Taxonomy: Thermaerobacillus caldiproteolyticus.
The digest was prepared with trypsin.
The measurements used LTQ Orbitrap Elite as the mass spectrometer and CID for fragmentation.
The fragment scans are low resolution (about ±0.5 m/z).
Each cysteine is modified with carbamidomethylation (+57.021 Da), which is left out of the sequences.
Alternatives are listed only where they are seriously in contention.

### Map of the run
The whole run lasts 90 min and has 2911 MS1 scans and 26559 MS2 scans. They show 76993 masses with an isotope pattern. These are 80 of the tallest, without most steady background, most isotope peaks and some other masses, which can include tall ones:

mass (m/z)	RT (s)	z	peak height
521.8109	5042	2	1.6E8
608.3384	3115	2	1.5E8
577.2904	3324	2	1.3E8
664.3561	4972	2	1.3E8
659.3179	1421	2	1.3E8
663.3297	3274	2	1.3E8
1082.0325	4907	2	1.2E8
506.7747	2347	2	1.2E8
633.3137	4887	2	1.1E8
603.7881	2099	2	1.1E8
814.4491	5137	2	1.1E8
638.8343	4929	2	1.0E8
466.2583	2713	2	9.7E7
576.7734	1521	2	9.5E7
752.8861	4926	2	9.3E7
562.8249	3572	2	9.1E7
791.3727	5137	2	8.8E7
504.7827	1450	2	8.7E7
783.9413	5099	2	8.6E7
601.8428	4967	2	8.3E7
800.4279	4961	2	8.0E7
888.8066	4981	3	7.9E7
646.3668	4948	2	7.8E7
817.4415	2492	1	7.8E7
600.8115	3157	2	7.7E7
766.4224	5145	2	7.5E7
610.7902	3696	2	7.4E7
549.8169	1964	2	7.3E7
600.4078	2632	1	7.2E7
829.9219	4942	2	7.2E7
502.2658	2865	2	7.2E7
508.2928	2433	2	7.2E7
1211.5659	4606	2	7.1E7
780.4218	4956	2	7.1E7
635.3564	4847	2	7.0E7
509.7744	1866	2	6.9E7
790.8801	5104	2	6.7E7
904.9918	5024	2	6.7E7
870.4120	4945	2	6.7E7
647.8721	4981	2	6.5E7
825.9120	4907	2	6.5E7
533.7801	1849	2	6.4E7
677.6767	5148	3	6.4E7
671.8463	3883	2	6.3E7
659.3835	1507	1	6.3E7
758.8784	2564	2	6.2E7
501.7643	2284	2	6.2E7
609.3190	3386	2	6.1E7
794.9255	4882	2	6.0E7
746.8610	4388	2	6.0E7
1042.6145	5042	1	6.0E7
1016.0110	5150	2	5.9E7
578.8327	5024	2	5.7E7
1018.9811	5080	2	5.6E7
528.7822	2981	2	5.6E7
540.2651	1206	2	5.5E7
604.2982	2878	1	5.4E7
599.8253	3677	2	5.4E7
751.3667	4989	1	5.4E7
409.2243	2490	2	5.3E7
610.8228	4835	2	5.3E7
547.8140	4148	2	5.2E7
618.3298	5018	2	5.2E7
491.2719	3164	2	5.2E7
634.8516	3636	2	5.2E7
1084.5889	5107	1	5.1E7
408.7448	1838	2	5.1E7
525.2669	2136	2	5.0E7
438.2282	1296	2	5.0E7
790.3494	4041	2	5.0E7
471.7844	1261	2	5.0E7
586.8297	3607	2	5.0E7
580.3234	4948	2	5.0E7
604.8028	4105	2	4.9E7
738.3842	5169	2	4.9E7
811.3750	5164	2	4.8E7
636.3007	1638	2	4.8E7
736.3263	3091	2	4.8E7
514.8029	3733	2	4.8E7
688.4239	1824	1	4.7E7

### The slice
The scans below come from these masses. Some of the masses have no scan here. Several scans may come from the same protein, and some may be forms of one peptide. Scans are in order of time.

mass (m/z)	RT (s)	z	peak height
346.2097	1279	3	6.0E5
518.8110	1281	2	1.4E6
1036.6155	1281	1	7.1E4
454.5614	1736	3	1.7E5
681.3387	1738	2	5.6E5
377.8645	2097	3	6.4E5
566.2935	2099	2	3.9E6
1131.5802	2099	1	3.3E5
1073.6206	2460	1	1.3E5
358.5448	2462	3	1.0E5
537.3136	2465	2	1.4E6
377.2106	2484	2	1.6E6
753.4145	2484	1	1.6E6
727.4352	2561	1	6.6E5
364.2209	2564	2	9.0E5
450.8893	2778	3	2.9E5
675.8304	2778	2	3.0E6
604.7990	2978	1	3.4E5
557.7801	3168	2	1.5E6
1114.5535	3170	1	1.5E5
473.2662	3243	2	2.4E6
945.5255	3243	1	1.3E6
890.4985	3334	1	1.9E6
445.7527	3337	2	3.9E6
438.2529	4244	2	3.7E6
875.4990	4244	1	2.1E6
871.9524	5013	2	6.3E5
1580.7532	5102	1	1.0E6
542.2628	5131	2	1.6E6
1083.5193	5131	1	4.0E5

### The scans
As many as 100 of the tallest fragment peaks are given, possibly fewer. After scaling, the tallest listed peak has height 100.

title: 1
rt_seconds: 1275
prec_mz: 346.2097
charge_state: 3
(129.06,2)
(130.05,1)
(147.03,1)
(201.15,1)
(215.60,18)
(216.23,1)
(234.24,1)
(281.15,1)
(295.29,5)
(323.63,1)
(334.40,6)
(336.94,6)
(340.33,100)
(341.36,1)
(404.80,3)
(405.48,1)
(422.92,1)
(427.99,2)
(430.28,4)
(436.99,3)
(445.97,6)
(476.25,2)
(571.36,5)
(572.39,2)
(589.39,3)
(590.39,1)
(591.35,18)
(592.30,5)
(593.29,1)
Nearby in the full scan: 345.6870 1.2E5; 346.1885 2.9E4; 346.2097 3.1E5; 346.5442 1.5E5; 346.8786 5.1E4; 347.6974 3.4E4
Top candidate: EVLKHPSVK
Match confidence: very likely
Runners-up: none
From: Polyamine aminopropyltransferase (speE, A0A7W0BXX1, Thermaerobacillus caldiproteolyticus)
Fragment matches:
  129.06 y1-H2O
  215.60 y4++
  295.29 b5-H2O++
  340.33 prec-H2O+++
  404.80 y7++
  430.28 y4
  436.99 b8-H2O++
  589.39 b5-H2O
  590.39 b5-H2O isotope

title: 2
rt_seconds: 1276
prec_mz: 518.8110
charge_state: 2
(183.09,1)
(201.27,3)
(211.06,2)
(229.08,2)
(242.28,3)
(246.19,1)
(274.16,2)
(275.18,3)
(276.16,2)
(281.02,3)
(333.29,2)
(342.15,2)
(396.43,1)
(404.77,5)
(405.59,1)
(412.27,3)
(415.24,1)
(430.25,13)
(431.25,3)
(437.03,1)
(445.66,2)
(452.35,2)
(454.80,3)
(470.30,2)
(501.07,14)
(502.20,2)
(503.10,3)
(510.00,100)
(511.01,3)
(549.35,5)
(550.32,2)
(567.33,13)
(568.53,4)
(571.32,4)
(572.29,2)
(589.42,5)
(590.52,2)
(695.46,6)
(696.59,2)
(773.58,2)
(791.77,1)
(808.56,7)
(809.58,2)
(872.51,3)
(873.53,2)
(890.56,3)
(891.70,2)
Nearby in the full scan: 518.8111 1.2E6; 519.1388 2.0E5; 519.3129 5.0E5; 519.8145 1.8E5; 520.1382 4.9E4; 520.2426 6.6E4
Top candidate: EVLKHPSVK
Match confidence: near certain
Runners-up: none
From: Polyamine aminopropyltransferase (speE, A0A7W0BXX1, Thermaerobacillus caldiproteolyticus)
Fragment matches:
  201.27 a2
  229.08 b2
  246.19 y2
  333.29 y3
  404.77 y7++
  412.27 y4-H2O
  430.25 y4
  431.25 y4 isotope
  452.35 b4-H2O
  470.30 b4
  510.00 prec-H2O++
  549.35 y5-H2O
  567.33 y5
  589.42 b5-H2O
  590.52 b5-H2O isotope
  695.46 y6
  696.59 y6 isotope
  808.56 y7
  809.58 y7 isotope
  872.51 b8-H2O

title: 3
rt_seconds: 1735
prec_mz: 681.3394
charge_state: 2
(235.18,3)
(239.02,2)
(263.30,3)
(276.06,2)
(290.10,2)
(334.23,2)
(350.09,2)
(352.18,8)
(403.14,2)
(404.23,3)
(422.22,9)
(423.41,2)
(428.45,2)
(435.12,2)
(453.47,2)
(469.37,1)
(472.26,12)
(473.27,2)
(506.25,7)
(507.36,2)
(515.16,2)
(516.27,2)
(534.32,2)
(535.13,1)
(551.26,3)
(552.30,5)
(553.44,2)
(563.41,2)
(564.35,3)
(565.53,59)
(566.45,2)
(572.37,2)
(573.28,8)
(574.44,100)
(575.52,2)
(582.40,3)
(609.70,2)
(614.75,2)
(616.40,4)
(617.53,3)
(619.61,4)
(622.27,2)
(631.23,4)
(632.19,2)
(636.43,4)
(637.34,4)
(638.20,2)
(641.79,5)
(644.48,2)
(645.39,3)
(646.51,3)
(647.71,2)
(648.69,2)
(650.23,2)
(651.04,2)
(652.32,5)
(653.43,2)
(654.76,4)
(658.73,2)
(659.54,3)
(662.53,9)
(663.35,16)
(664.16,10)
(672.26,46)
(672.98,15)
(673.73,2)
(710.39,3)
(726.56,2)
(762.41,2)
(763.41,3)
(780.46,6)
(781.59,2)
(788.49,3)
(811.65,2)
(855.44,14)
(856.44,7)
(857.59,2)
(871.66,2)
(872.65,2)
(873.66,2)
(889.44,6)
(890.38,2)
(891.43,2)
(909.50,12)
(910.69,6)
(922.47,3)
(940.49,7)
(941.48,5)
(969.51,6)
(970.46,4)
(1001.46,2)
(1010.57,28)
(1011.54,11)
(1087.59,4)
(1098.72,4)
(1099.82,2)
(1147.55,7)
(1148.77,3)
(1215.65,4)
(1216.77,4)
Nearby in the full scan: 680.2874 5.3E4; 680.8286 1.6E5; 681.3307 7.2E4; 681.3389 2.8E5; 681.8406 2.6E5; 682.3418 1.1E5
Top candidate: TLHTEQTEFQK
Match confidence: near certain
Runners-up: none
From: Polyamine aminopropyltransferase (speE, A0A7W0BXX1, Thermaerobacillus caldiproteolyticus)
Fragment matches:
  334.23 b3-H2O
  352.18 b3
  404.23 y3-H2O
  422.22 y3
  423.41 y3 isotope
  551.26 y4
  564.35 b5-H2O
  565.53 y9-H2O++
  574.44 y9++
  582.40 b5
  652.32 y5
  653.43 y5 isotope
  672.26 prec-H2O++
  710.39 b6
  763.41 y6-NH3
  780.46 y6
  781.59 y6 isotope
  909.50 y7
  910.69 y7 isotope
  922.47 b8-H2O
  940.49 b8
  941.48 b8 isotope
  1010.57 y8
  1011.54 y8 isotope
  1087.59 b9
  1147.55 y9
  1215.65 b10

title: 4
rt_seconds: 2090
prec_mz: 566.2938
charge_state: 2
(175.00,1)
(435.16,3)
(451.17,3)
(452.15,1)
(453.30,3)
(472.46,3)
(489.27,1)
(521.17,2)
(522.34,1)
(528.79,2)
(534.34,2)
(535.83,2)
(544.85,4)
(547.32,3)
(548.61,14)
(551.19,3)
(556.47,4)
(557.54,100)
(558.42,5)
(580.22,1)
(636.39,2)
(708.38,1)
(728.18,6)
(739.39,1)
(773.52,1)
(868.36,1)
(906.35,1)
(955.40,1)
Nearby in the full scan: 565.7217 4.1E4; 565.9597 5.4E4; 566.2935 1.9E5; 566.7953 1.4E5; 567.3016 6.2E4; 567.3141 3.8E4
Top candidate: QTEHFGITAK
Match confidence: very likely
Runners-up: none
From: Polyamine aminopropyltransferase (speE, A0A7W0BXX1, Thermaerobacillus caldiproteolyticus)
Fragment matches:
  472.46 y5-NH3
  557.54 prec-H2O++

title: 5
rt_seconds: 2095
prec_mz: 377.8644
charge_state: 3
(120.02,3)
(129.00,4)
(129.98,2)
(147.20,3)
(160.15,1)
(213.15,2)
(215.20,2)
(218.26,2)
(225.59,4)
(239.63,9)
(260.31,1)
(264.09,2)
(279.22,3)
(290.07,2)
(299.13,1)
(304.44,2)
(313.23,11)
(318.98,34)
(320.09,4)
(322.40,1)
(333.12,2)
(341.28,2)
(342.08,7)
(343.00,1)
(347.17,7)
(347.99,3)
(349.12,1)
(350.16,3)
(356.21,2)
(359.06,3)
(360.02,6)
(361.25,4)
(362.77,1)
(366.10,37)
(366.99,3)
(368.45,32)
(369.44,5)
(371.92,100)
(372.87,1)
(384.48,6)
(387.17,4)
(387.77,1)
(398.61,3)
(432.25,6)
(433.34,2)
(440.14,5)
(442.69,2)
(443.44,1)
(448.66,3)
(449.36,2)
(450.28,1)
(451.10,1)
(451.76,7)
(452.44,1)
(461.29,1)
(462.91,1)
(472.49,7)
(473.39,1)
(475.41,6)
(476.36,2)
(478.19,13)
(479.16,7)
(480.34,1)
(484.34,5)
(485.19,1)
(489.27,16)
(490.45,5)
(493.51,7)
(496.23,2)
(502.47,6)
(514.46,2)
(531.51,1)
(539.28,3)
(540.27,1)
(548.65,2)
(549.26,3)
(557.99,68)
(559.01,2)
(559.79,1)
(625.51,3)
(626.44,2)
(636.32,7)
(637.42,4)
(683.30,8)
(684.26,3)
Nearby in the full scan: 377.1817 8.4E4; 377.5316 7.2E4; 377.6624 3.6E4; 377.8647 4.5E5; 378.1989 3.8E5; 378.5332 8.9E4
Top candidate: QTEHFGITAK
Match confidence: near certain
Runners-up: none
From: Polyamine aminopropyltransferase (speE, A0A7W0BXX1, Thermaerobacillus caldiproteolyticus)
Fragment matches:
  120.02 F immonium
  147.20 y1
  239.63 b4-H2O++
  313.23 b5-H2O++
  318.98 y3 or y6++
  359.06 b3
  371.92 prec-H2O+++
  432.25 y4
  433.34 y4 isotope
  478.19 b4-H2O
  489.27 y5
  490.45 y5 isotope
  496.23 b4
  636.32 y6
  637.42 y6 isotope
  683.30 b6-NH3
  684.26 b6-NH3 isotope

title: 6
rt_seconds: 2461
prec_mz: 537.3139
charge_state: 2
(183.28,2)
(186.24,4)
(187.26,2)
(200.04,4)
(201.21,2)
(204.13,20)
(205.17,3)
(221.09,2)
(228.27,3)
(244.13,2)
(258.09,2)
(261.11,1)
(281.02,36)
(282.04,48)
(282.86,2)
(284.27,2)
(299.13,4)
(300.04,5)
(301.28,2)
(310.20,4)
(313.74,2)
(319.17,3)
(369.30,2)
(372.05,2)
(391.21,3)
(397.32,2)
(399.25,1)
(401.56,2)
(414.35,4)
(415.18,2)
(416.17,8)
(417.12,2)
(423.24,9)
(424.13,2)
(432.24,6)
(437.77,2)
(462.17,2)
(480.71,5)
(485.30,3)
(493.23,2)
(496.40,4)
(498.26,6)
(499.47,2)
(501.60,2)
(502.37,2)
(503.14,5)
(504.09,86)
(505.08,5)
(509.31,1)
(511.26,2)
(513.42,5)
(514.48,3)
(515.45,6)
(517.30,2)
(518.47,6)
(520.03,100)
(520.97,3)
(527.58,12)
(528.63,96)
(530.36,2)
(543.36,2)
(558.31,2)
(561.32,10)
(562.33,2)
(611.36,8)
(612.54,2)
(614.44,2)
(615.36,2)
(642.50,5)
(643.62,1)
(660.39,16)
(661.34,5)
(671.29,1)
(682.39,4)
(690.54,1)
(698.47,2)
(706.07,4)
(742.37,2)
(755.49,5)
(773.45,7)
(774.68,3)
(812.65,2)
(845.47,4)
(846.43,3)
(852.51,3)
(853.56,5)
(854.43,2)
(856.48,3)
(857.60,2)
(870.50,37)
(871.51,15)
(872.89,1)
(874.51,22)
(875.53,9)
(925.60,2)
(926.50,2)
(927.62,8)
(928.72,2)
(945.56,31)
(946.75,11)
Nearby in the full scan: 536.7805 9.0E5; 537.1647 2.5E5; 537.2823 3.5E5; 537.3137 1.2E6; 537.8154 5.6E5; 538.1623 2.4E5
Top candidate: KATLVEIDGK
Match confidence: near certain
Runners-up: none
From: Polyamine aminopropyltransferase (speE, A0A7W0BXX1, Thermaerobacillus caldiproteolyticus)
Fragment matches:
  183.28 b2-NH3
  186.24 y2-H2O
  204.13 y2
  281.02 y5++
  319.17 y3
  432.24 y4
  496.40 b5-NH3
  513.42 b5
  528.63 prec-H2O++
  561.32 y5
  562.33 y5 isotope
  660.39 y6
  661.34 y6 isotope
  773.45 y7
  852.51 b8-H2O
  853.56 b8-NH3
  854.43 b8-NH3 isotope
  856.48 y8-H2O
  857.60 y8-H2O isotope
  870.50 b8
  871.51 b8 isotope
  874.51 y8
  875.53 y8 isotope
  927.62 b9
  928.72 b9 isotope
  945.56 y9
  946.75 y9 isotope

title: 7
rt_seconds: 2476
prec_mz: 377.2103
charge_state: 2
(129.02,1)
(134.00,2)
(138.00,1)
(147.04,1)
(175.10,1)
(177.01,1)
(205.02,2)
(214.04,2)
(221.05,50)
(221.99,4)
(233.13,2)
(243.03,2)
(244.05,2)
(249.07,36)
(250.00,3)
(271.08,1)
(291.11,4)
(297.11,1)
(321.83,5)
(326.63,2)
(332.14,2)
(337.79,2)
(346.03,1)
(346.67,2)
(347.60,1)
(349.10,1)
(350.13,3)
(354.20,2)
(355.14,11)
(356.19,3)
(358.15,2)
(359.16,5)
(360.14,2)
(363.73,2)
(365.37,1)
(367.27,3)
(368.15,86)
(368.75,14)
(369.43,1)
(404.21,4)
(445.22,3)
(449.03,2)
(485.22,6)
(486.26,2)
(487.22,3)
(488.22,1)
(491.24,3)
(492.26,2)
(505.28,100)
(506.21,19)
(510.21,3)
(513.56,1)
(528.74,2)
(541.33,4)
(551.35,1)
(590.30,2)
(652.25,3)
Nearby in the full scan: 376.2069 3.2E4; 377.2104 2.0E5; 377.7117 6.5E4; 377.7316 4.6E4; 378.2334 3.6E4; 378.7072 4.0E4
Top candidate: TFTIGSK
Match confidence: near certain
Runners-up: none
From: Polyamine aminopropyltransferase (speE, A0A7W0BXX1, Thermaerobacillus caldiproteolyticus)
Fragment matches:
  221.05 a2
  249.07 b2
  291.11 y3
  350.13 b3
  368.15 prec-H2O++
  404.21 y4
  445.22 b4-H2O
  487.22 y5-H2O
  505.28 y5
  506.21 y5 isotope
  652.25 y6

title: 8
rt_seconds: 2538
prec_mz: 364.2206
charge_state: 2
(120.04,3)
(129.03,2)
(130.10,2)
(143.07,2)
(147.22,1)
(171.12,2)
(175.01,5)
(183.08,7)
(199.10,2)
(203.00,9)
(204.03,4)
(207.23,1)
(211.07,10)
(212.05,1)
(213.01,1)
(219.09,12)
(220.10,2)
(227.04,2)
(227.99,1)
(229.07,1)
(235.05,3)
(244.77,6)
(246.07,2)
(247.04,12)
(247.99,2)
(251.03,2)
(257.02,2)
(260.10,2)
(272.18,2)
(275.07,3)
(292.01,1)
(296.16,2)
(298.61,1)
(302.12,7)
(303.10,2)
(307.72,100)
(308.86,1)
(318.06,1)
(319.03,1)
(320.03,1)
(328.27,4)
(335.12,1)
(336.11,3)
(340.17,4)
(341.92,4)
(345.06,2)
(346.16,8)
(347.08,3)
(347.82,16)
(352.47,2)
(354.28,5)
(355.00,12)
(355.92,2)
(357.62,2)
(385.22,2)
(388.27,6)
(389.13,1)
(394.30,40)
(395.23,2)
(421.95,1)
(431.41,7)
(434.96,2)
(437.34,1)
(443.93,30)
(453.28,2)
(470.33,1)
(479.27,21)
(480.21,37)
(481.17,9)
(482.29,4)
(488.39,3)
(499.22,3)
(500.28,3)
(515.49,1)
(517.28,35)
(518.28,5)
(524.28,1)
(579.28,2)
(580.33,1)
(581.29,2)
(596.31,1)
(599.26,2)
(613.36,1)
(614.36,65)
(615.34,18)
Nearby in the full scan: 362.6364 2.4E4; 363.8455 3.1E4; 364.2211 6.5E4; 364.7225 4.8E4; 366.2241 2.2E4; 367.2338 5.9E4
Top candidate: LPEIAGK
Match confidence: near certain
Runners-up: none
From: Polyamine aminopropyltransferase (speE, A0A7W0BXX1, Thermaerobacillus caldiproteolyticus)
Fragment matches:
  130.10 y1-NH3
  183.08 a2
  211.07 b2
  275.07 y3
  307.72 y6++
  340.17 b3
  355.00 prec-H2O++
  388.27 y4
  389.13 y4 isotope
  499.22 y5-H2O
  500.28 y5-NH3
  517.28 y5
  518.28 y5 isotope
  614.36 y6
  615.34 y6 isotope

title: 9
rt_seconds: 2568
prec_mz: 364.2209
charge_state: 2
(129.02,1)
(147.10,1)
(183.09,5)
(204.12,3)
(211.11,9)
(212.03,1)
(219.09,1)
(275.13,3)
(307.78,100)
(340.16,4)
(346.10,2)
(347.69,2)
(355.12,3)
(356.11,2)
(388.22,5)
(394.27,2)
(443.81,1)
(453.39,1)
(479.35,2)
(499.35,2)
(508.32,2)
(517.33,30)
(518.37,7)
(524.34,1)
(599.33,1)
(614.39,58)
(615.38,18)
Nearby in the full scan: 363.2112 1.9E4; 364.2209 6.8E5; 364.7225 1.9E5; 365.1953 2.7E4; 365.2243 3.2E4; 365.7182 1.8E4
The same precursor as scan 8 and at about the same time. Shared peaks include scan 8's b2, b3, y3, y4, y5, y6 and y6++.
Top candidate: LPEIAGK
Match confidence: near certain
Runners-up: none
From: Polyamine aminopropyltransferase (speE, A0A7W0BXX1, Thermaerobacillus caldiproteolyticus)
Fragment matches:
  183.09 a2
  204.12 y2
  211.11 b2
  275.13 y3
  307.78 y6++
  340.16 b3
  355.12 prec-H2O++
  388.22 y4
  517.33 y5
  518.37 y5 isotope
  524.34 b5
  614.39 y6
  615.38 y6 isotope

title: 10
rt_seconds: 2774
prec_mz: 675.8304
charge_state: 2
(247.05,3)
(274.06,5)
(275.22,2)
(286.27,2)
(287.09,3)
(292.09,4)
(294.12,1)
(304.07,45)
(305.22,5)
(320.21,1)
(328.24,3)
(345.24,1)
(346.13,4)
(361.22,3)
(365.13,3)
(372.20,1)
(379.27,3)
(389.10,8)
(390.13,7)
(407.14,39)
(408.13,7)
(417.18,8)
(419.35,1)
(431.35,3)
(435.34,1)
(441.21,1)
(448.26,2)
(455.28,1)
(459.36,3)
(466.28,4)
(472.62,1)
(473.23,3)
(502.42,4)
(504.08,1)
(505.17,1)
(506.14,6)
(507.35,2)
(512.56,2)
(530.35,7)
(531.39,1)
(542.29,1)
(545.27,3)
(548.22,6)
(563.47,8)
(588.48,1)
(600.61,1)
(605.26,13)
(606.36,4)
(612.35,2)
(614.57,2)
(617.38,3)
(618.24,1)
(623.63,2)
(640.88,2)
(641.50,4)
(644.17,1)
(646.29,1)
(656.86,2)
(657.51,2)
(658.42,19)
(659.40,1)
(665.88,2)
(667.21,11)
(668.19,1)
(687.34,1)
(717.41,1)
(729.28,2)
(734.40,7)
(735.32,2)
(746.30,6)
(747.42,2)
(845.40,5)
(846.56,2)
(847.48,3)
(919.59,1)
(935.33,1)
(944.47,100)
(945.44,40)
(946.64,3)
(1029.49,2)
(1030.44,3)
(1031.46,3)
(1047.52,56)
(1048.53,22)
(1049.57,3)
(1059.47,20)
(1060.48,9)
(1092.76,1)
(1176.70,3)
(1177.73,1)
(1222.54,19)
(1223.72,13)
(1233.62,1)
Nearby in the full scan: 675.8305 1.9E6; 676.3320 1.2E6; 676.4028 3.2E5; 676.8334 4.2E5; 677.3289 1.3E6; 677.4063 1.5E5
Top candidate: KYDPLEVSDER
Match confidence: near certain
Runners-up: none
From: Polyamine aminopropyltransferase (speE, A0A7W0BXX1, Thermaerobacillus caldiproteolyticus)
Fragment matches:
  274.06 b2-H2O
  287.09 y2-NH3
  292.09 b2
  304.07 y2
  379.27 a3
  389.10 b3-H2O
  407.14 b3
  408.13 b3 isotope
  506.14 y4
  530.35 y9++
  605.26 y5
  606.36 y5 isotope
  617.38 b5
  618.24 b5 isotope
  729.28 b6-NH3
  734.40 y6
  735.32 y6 isotope
  746.30 b6
  747.42 b6 isotope
  845.40 b7
  846.56 b7 isotope
  847.48 y7
  944.47 y8
  945.44 y8 isotope
  1030.44 b9-NH3
  1047.52 b9
  1048.53 b9 isotope
  1059.47 y9
  1060.48 y9 isotope
  1222.54 y10
  1223.72 y10 isotope

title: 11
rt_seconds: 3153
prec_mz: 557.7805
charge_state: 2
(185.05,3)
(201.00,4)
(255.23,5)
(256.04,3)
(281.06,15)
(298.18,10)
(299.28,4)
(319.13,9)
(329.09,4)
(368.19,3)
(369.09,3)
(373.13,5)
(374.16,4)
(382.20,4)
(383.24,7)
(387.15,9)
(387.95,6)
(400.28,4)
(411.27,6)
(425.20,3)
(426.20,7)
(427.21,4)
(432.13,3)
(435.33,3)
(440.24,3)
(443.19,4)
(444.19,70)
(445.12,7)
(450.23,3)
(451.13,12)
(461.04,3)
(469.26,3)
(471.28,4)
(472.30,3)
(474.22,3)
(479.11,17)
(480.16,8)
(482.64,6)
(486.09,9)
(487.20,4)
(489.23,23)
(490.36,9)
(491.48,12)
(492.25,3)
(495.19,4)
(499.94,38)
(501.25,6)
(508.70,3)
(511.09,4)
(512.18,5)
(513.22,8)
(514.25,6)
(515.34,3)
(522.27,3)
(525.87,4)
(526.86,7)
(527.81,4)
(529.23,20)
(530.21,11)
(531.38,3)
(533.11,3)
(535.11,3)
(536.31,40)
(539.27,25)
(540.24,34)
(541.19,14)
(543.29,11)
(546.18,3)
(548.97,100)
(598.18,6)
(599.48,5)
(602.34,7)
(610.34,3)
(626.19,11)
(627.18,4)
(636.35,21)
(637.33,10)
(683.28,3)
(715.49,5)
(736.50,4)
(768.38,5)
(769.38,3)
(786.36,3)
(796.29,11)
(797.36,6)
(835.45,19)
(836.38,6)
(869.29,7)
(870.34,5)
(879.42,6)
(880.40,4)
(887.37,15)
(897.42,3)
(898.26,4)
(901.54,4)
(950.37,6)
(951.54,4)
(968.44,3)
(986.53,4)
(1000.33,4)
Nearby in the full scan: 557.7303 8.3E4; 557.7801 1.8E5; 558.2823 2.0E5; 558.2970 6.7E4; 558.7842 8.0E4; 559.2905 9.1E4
Compared with scan 5, this peptide measures about 17.02 Da lighter. The peaks in common include that scan's y4, y5 and y6. Moved by the same mass: scan 5's b4 to 479.11.
Top candidate: (pyro)-QTEHFGITAK
Match confidence: near certain
Runners-up: none
From: Polyamine aminopropyltransferase (speE, A0A7W0BXX1, Thermaerobacillus caldiproteolyticus)
Fragment matches:
  185.05 a2
  319.13 y3
  387.15 y7++
  432.13 y4
  451.13 a4
  461.04 b4-H2O
  471.28 y5-H2O
  479.11 b4
  489.23 y5
  490.36 y5 isotope
  548.97 prec-H2O++
  626.19 b5
  627.18 b5 isotope
  636.35 y6
  637.33 y6 isotope
  683.28 b6
  796.29 b7
  797.36 b7 isotope
  879.42 b8-H2O
  897.42 b8
  950.37 b9-H2O
  951.54 b9-H2O isotope
  968.44 b9

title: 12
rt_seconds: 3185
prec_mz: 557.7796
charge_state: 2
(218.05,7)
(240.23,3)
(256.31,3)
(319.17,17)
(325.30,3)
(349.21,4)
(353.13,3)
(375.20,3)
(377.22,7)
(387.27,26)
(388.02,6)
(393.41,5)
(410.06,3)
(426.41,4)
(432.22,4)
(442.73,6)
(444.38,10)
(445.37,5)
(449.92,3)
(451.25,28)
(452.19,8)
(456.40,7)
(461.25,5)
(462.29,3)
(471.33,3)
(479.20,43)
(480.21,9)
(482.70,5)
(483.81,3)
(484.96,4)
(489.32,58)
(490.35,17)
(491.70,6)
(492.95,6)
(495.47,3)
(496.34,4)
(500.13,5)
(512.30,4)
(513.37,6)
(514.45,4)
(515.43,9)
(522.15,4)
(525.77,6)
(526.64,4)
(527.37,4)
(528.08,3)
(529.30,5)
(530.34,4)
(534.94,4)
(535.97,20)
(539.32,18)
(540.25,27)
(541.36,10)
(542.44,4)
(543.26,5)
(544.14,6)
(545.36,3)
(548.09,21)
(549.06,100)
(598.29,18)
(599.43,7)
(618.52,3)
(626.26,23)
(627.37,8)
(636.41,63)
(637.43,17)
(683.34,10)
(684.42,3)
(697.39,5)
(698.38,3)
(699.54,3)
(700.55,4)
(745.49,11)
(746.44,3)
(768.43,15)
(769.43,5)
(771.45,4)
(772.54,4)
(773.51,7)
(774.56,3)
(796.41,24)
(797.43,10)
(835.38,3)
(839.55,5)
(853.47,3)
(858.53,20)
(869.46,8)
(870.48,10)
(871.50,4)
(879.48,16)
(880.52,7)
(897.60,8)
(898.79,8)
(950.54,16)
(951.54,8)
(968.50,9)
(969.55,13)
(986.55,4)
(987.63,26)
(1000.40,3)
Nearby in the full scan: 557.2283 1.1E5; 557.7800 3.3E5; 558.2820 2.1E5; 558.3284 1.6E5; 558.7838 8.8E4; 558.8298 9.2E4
Same precursor as scan 11. Recurring here: that scan's b6, b7, b9, y3, y4, y5, y6 and y7++.
Top candidate: (pyro)-QTEHFGITAK
Match confidence: near certain
Runners-up: none
From: Polyamine aminopropyltransferase (speE, A0A7W0BXX1, Thermaerobacillus caldiproteolyticus)
Fragment matches:
  319.17 y3
  387.27 y7++
  432.22 y4
  451.25 a4
  461.25 b4-H2O
  471.33 y5-H2O
  479.20 b4
  480.21 b4 isotope
  489.32 y5
  490.35 y5 isotope
  549.06 prec-H2O++
  598.29 a5
  626.26 b5
  627.37 b5 isotope
  636.41 y6
  637.43 y6 isotope
  683.34 b6
  684.42 b6 isotope
  768.43 a7
  773.51 y7
  774.56 y7 isotope
  796.41 b7
  797.43 b7 isotope
  879.48 b8-H2O
  880.52 b8-H2O isotope
  950.54 b9-H2O
  951.54 b9-H2O isotope
  968.50 b9
  986.55 y9-NH3

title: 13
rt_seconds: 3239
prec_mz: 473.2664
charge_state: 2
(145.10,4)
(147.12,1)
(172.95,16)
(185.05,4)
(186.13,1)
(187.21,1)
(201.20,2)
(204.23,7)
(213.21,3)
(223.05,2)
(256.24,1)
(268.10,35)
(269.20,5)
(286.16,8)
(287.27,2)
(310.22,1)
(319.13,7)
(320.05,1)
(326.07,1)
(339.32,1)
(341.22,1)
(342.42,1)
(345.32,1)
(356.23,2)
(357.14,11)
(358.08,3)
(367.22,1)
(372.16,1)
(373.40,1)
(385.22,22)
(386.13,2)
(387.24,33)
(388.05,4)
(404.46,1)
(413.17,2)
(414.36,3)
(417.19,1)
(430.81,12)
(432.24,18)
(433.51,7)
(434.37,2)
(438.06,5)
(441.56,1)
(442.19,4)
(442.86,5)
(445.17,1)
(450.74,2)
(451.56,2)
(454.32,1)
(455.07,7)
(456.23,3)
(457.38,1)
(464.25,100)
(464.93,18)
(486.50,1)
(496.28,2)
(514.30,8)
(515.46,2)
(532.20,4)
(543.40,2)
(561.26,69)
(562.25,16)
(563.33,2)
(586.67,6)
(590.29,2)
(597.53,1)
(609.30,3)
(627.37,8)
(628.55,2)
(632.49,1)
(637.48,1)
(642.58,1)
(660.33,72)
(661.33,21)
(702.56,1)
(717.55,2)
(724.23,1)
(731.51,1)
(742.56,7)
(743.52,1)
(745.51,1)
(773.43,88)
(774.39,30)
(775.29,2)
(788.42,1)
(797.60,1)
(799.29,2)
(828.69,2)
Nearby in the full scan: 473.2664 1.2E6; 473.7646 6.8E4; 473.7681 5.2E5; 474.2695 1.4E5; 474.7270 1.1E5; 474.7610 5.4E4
Compared with scan 6, the neutral mass is about 128.10 Da lighter. Shared peaks include scan 6's y2, y3, y4, y5, y6 and y7. Shifted by that mass: that scan's b5 to 385.22 (b4 here).
Top candidate: ATLVEIDGK
Match confidence: near certain
Runners-up: none
From: Polyamine aminopropyltransferase (speE, A0A7W0BXX1, Thermaerobacillus caldiproteolyticus)
Fragment matches:
  145.10 a2
  172.95 b2
  204.23 y2
  268.10 b3-H2O
  286.16 b3
  319.13 y3
  357.14 a4
  385.22 b4
  386.13 b4 isotope
  387.24 y7++
  432.24 y4
  464.25 prec-H2O++
  496.28 b5-H2O
  514.30 b5
  515.46 b5 isotope
  561.26 y5
  562.25 y5 isotope
  609.30 b6-H2O
  627.37 b6
  628.55 b6 isotope
  660.33 y6
  661.33 y6 isotope
  773.43 y7
  774.39 y7 isotope

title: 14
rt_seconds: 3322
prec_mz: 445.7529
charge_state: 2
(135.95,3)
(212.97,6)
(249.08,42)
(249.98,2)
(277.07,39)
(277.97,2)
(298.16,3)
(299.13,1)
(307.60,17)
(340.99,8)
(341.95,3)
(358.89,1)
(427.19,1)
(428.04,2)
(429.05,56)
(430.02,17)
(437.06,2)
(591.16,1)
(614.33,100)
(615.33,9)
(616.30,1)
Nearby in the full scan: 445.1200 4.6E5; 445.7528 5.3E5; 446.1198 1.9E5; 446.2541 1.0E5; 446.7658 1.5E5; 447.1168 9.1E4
Top candidate: YLPEIAGK
Match confidence: very likely
Runners-up: none
From: Polyamine aminopropyltransferase (speE, A0A7W0BXX1, Thermaerobacillus caldiproteolyticus)
Fragment matches:
  249.08 a2
  277.07 b2
  307.60 y6++
  614.33 y6
  615.33 y6 isotope

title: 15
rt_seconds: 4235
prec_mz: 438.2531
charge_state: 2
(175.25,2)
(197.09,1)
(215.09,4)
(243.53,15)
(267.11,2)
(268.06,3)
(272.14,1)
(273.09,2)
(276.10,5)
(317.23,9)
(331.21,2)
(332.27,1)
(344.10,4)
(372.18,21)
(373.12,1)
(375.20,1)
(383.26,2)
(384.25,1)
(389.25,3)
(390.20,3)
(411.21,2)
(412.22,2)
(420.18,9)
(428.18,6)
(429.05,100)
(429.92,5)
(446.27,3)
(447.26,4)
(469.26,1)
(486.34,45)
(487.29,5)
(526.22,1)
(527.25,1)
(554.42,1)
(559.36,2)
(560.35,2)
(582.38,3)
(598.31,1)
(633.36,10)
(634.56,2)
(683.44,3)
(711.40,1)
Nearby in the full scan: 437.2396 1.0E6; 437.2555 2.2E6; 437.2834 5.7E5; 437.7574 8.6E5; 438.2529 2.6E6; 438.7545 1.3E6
Top candidate: EIFPITR
Match confidence: very likely
Runners-up: none
From: Polyamine aminopropyltransferase (speE, A0A7W0BXX1, Thermaerobacillus caldiproteolyticus)
Fragment matches:
  215.09 a2
  243.53 y4++
  276.10 y2
  317.23 y5++
  372.18 b3-H2O or y3-NH3
  389.25 y3
  390.20 b3
  429.05 prec-H2O++
  486.34 y4
  487.29 b4
  582.38 b5-H2O
  633.36 y5
  683.44 b6-H2O

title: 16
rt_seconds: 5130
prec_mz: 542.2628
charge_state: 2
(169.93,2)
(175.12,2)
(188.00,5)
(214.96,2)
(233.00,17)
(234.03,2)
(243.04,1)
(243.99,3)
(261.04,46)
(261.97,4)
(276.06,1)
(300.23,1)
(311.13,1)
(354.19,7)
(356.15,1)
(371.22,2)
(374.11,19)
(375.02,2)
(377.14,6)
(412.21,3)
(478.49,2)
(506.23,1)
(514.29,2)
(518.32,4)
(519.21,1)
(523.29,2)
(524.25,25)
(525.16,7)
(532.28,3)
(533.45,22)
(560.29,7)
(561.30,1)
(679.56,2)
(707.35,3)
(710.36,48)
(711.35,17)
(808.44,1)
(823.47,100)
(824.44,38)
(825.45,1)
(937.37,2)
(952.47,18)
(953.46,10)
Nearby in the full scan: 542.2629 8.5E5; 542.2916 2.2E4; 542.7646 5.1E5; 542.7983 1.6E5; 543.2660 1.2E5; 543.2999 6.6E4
Top candidate: MELWFTEK
Match confidence: near certain
Runners-up: none
From: Polyamine aminopropyltransferase (speE, A0A7W0BXX1, Thermaerobacillus caldiproteolyticus)
Fragment matches:
  233.00 a2
  261.04 b2
  374.11 b3
  375.02 b3 isotope
  377.14 y3
  412.21 y6++
  524.25 y4
  525.16 y4 isotope
  532.28 a4
  533.45 prec-H2O++
  560.29 b4
  561.30 b4 isotope
  707.35 b5
  710.36 y5
  711.35 y5 isotope
  823.47 y6
  824.44 y6 isotope
  937.37 b7
  952.47 y7
  953.46 y7 isotope

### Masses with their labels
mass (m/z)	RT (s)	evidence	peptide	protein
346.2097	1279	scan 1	EVLKHPSVK	speE
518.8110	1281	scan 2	EVLKHPSVK	speE
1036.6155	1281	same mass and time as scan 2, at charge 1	EVLKHPSVK	speE
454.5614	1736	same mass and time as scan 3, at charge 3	TLHTEQTEFQK	speE
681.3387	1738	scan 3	TLHTEQTEFQK	speE
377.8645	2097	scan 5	QTEHFGITAK	speE
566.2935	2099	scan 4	QTEHFGITAK	speE
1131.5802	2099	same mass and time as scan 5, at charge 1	QTEHFGITAK	speE
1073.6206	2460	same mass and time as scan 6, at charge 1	KATLVEIDGK	speE
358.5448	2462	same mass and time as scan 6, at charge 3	KATLVEIDGK	speE
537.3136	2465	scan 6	KATLVEIDGK	speE
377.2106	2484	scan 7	TFTIGSK	speE
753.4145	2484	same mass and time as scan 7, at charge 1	TFTIGSK	speE
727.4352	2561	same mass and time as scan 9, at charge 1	LPEIAGK	speE
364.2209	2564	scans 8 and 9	LPEIAGK	speE
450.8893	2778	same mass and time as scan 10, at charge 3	KYDPLEVSDER	speE
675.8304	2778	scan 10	KYDPLEVSDER	speE
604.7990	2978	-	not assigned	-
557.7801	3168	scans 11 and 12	(pyro)-QTEHFGITAK	speE
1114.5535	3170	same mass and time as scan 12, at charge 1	(pyro)-QTEHFGITAK	speE
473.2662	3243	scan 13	ATLVEIDGK	speE
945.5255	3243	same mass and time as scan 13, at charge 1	ATLVEIDGK	speE
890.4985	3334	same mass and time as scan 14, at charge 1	YLPEIAGK	speE
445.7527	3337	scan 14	YLPEIAGK	speE
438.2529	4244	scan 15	EIFPITR	speE
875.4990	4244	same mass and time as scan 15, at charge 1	EIFPITR	speE
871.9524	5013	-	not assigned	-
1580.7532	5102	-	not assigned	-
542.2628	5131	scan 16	MELWFTEK	speE
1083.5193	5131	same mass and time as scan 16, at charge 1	MELWFTEK	speE

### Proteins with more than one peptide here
- Scans 1, 2, 3, 4, 5, 6, 7, 8, 9, 10, 11, 12, 13, 14, 15 and 16: 11 peptides of Polyamine aminopropyltransferase (speE, A0A7W0BXX1, Thermaerobacillus caldiproteolyticus). These scans cover residues 1-18, 22-32, 92-110, 118-125, 208-214 and 229-246 of its 275 residues.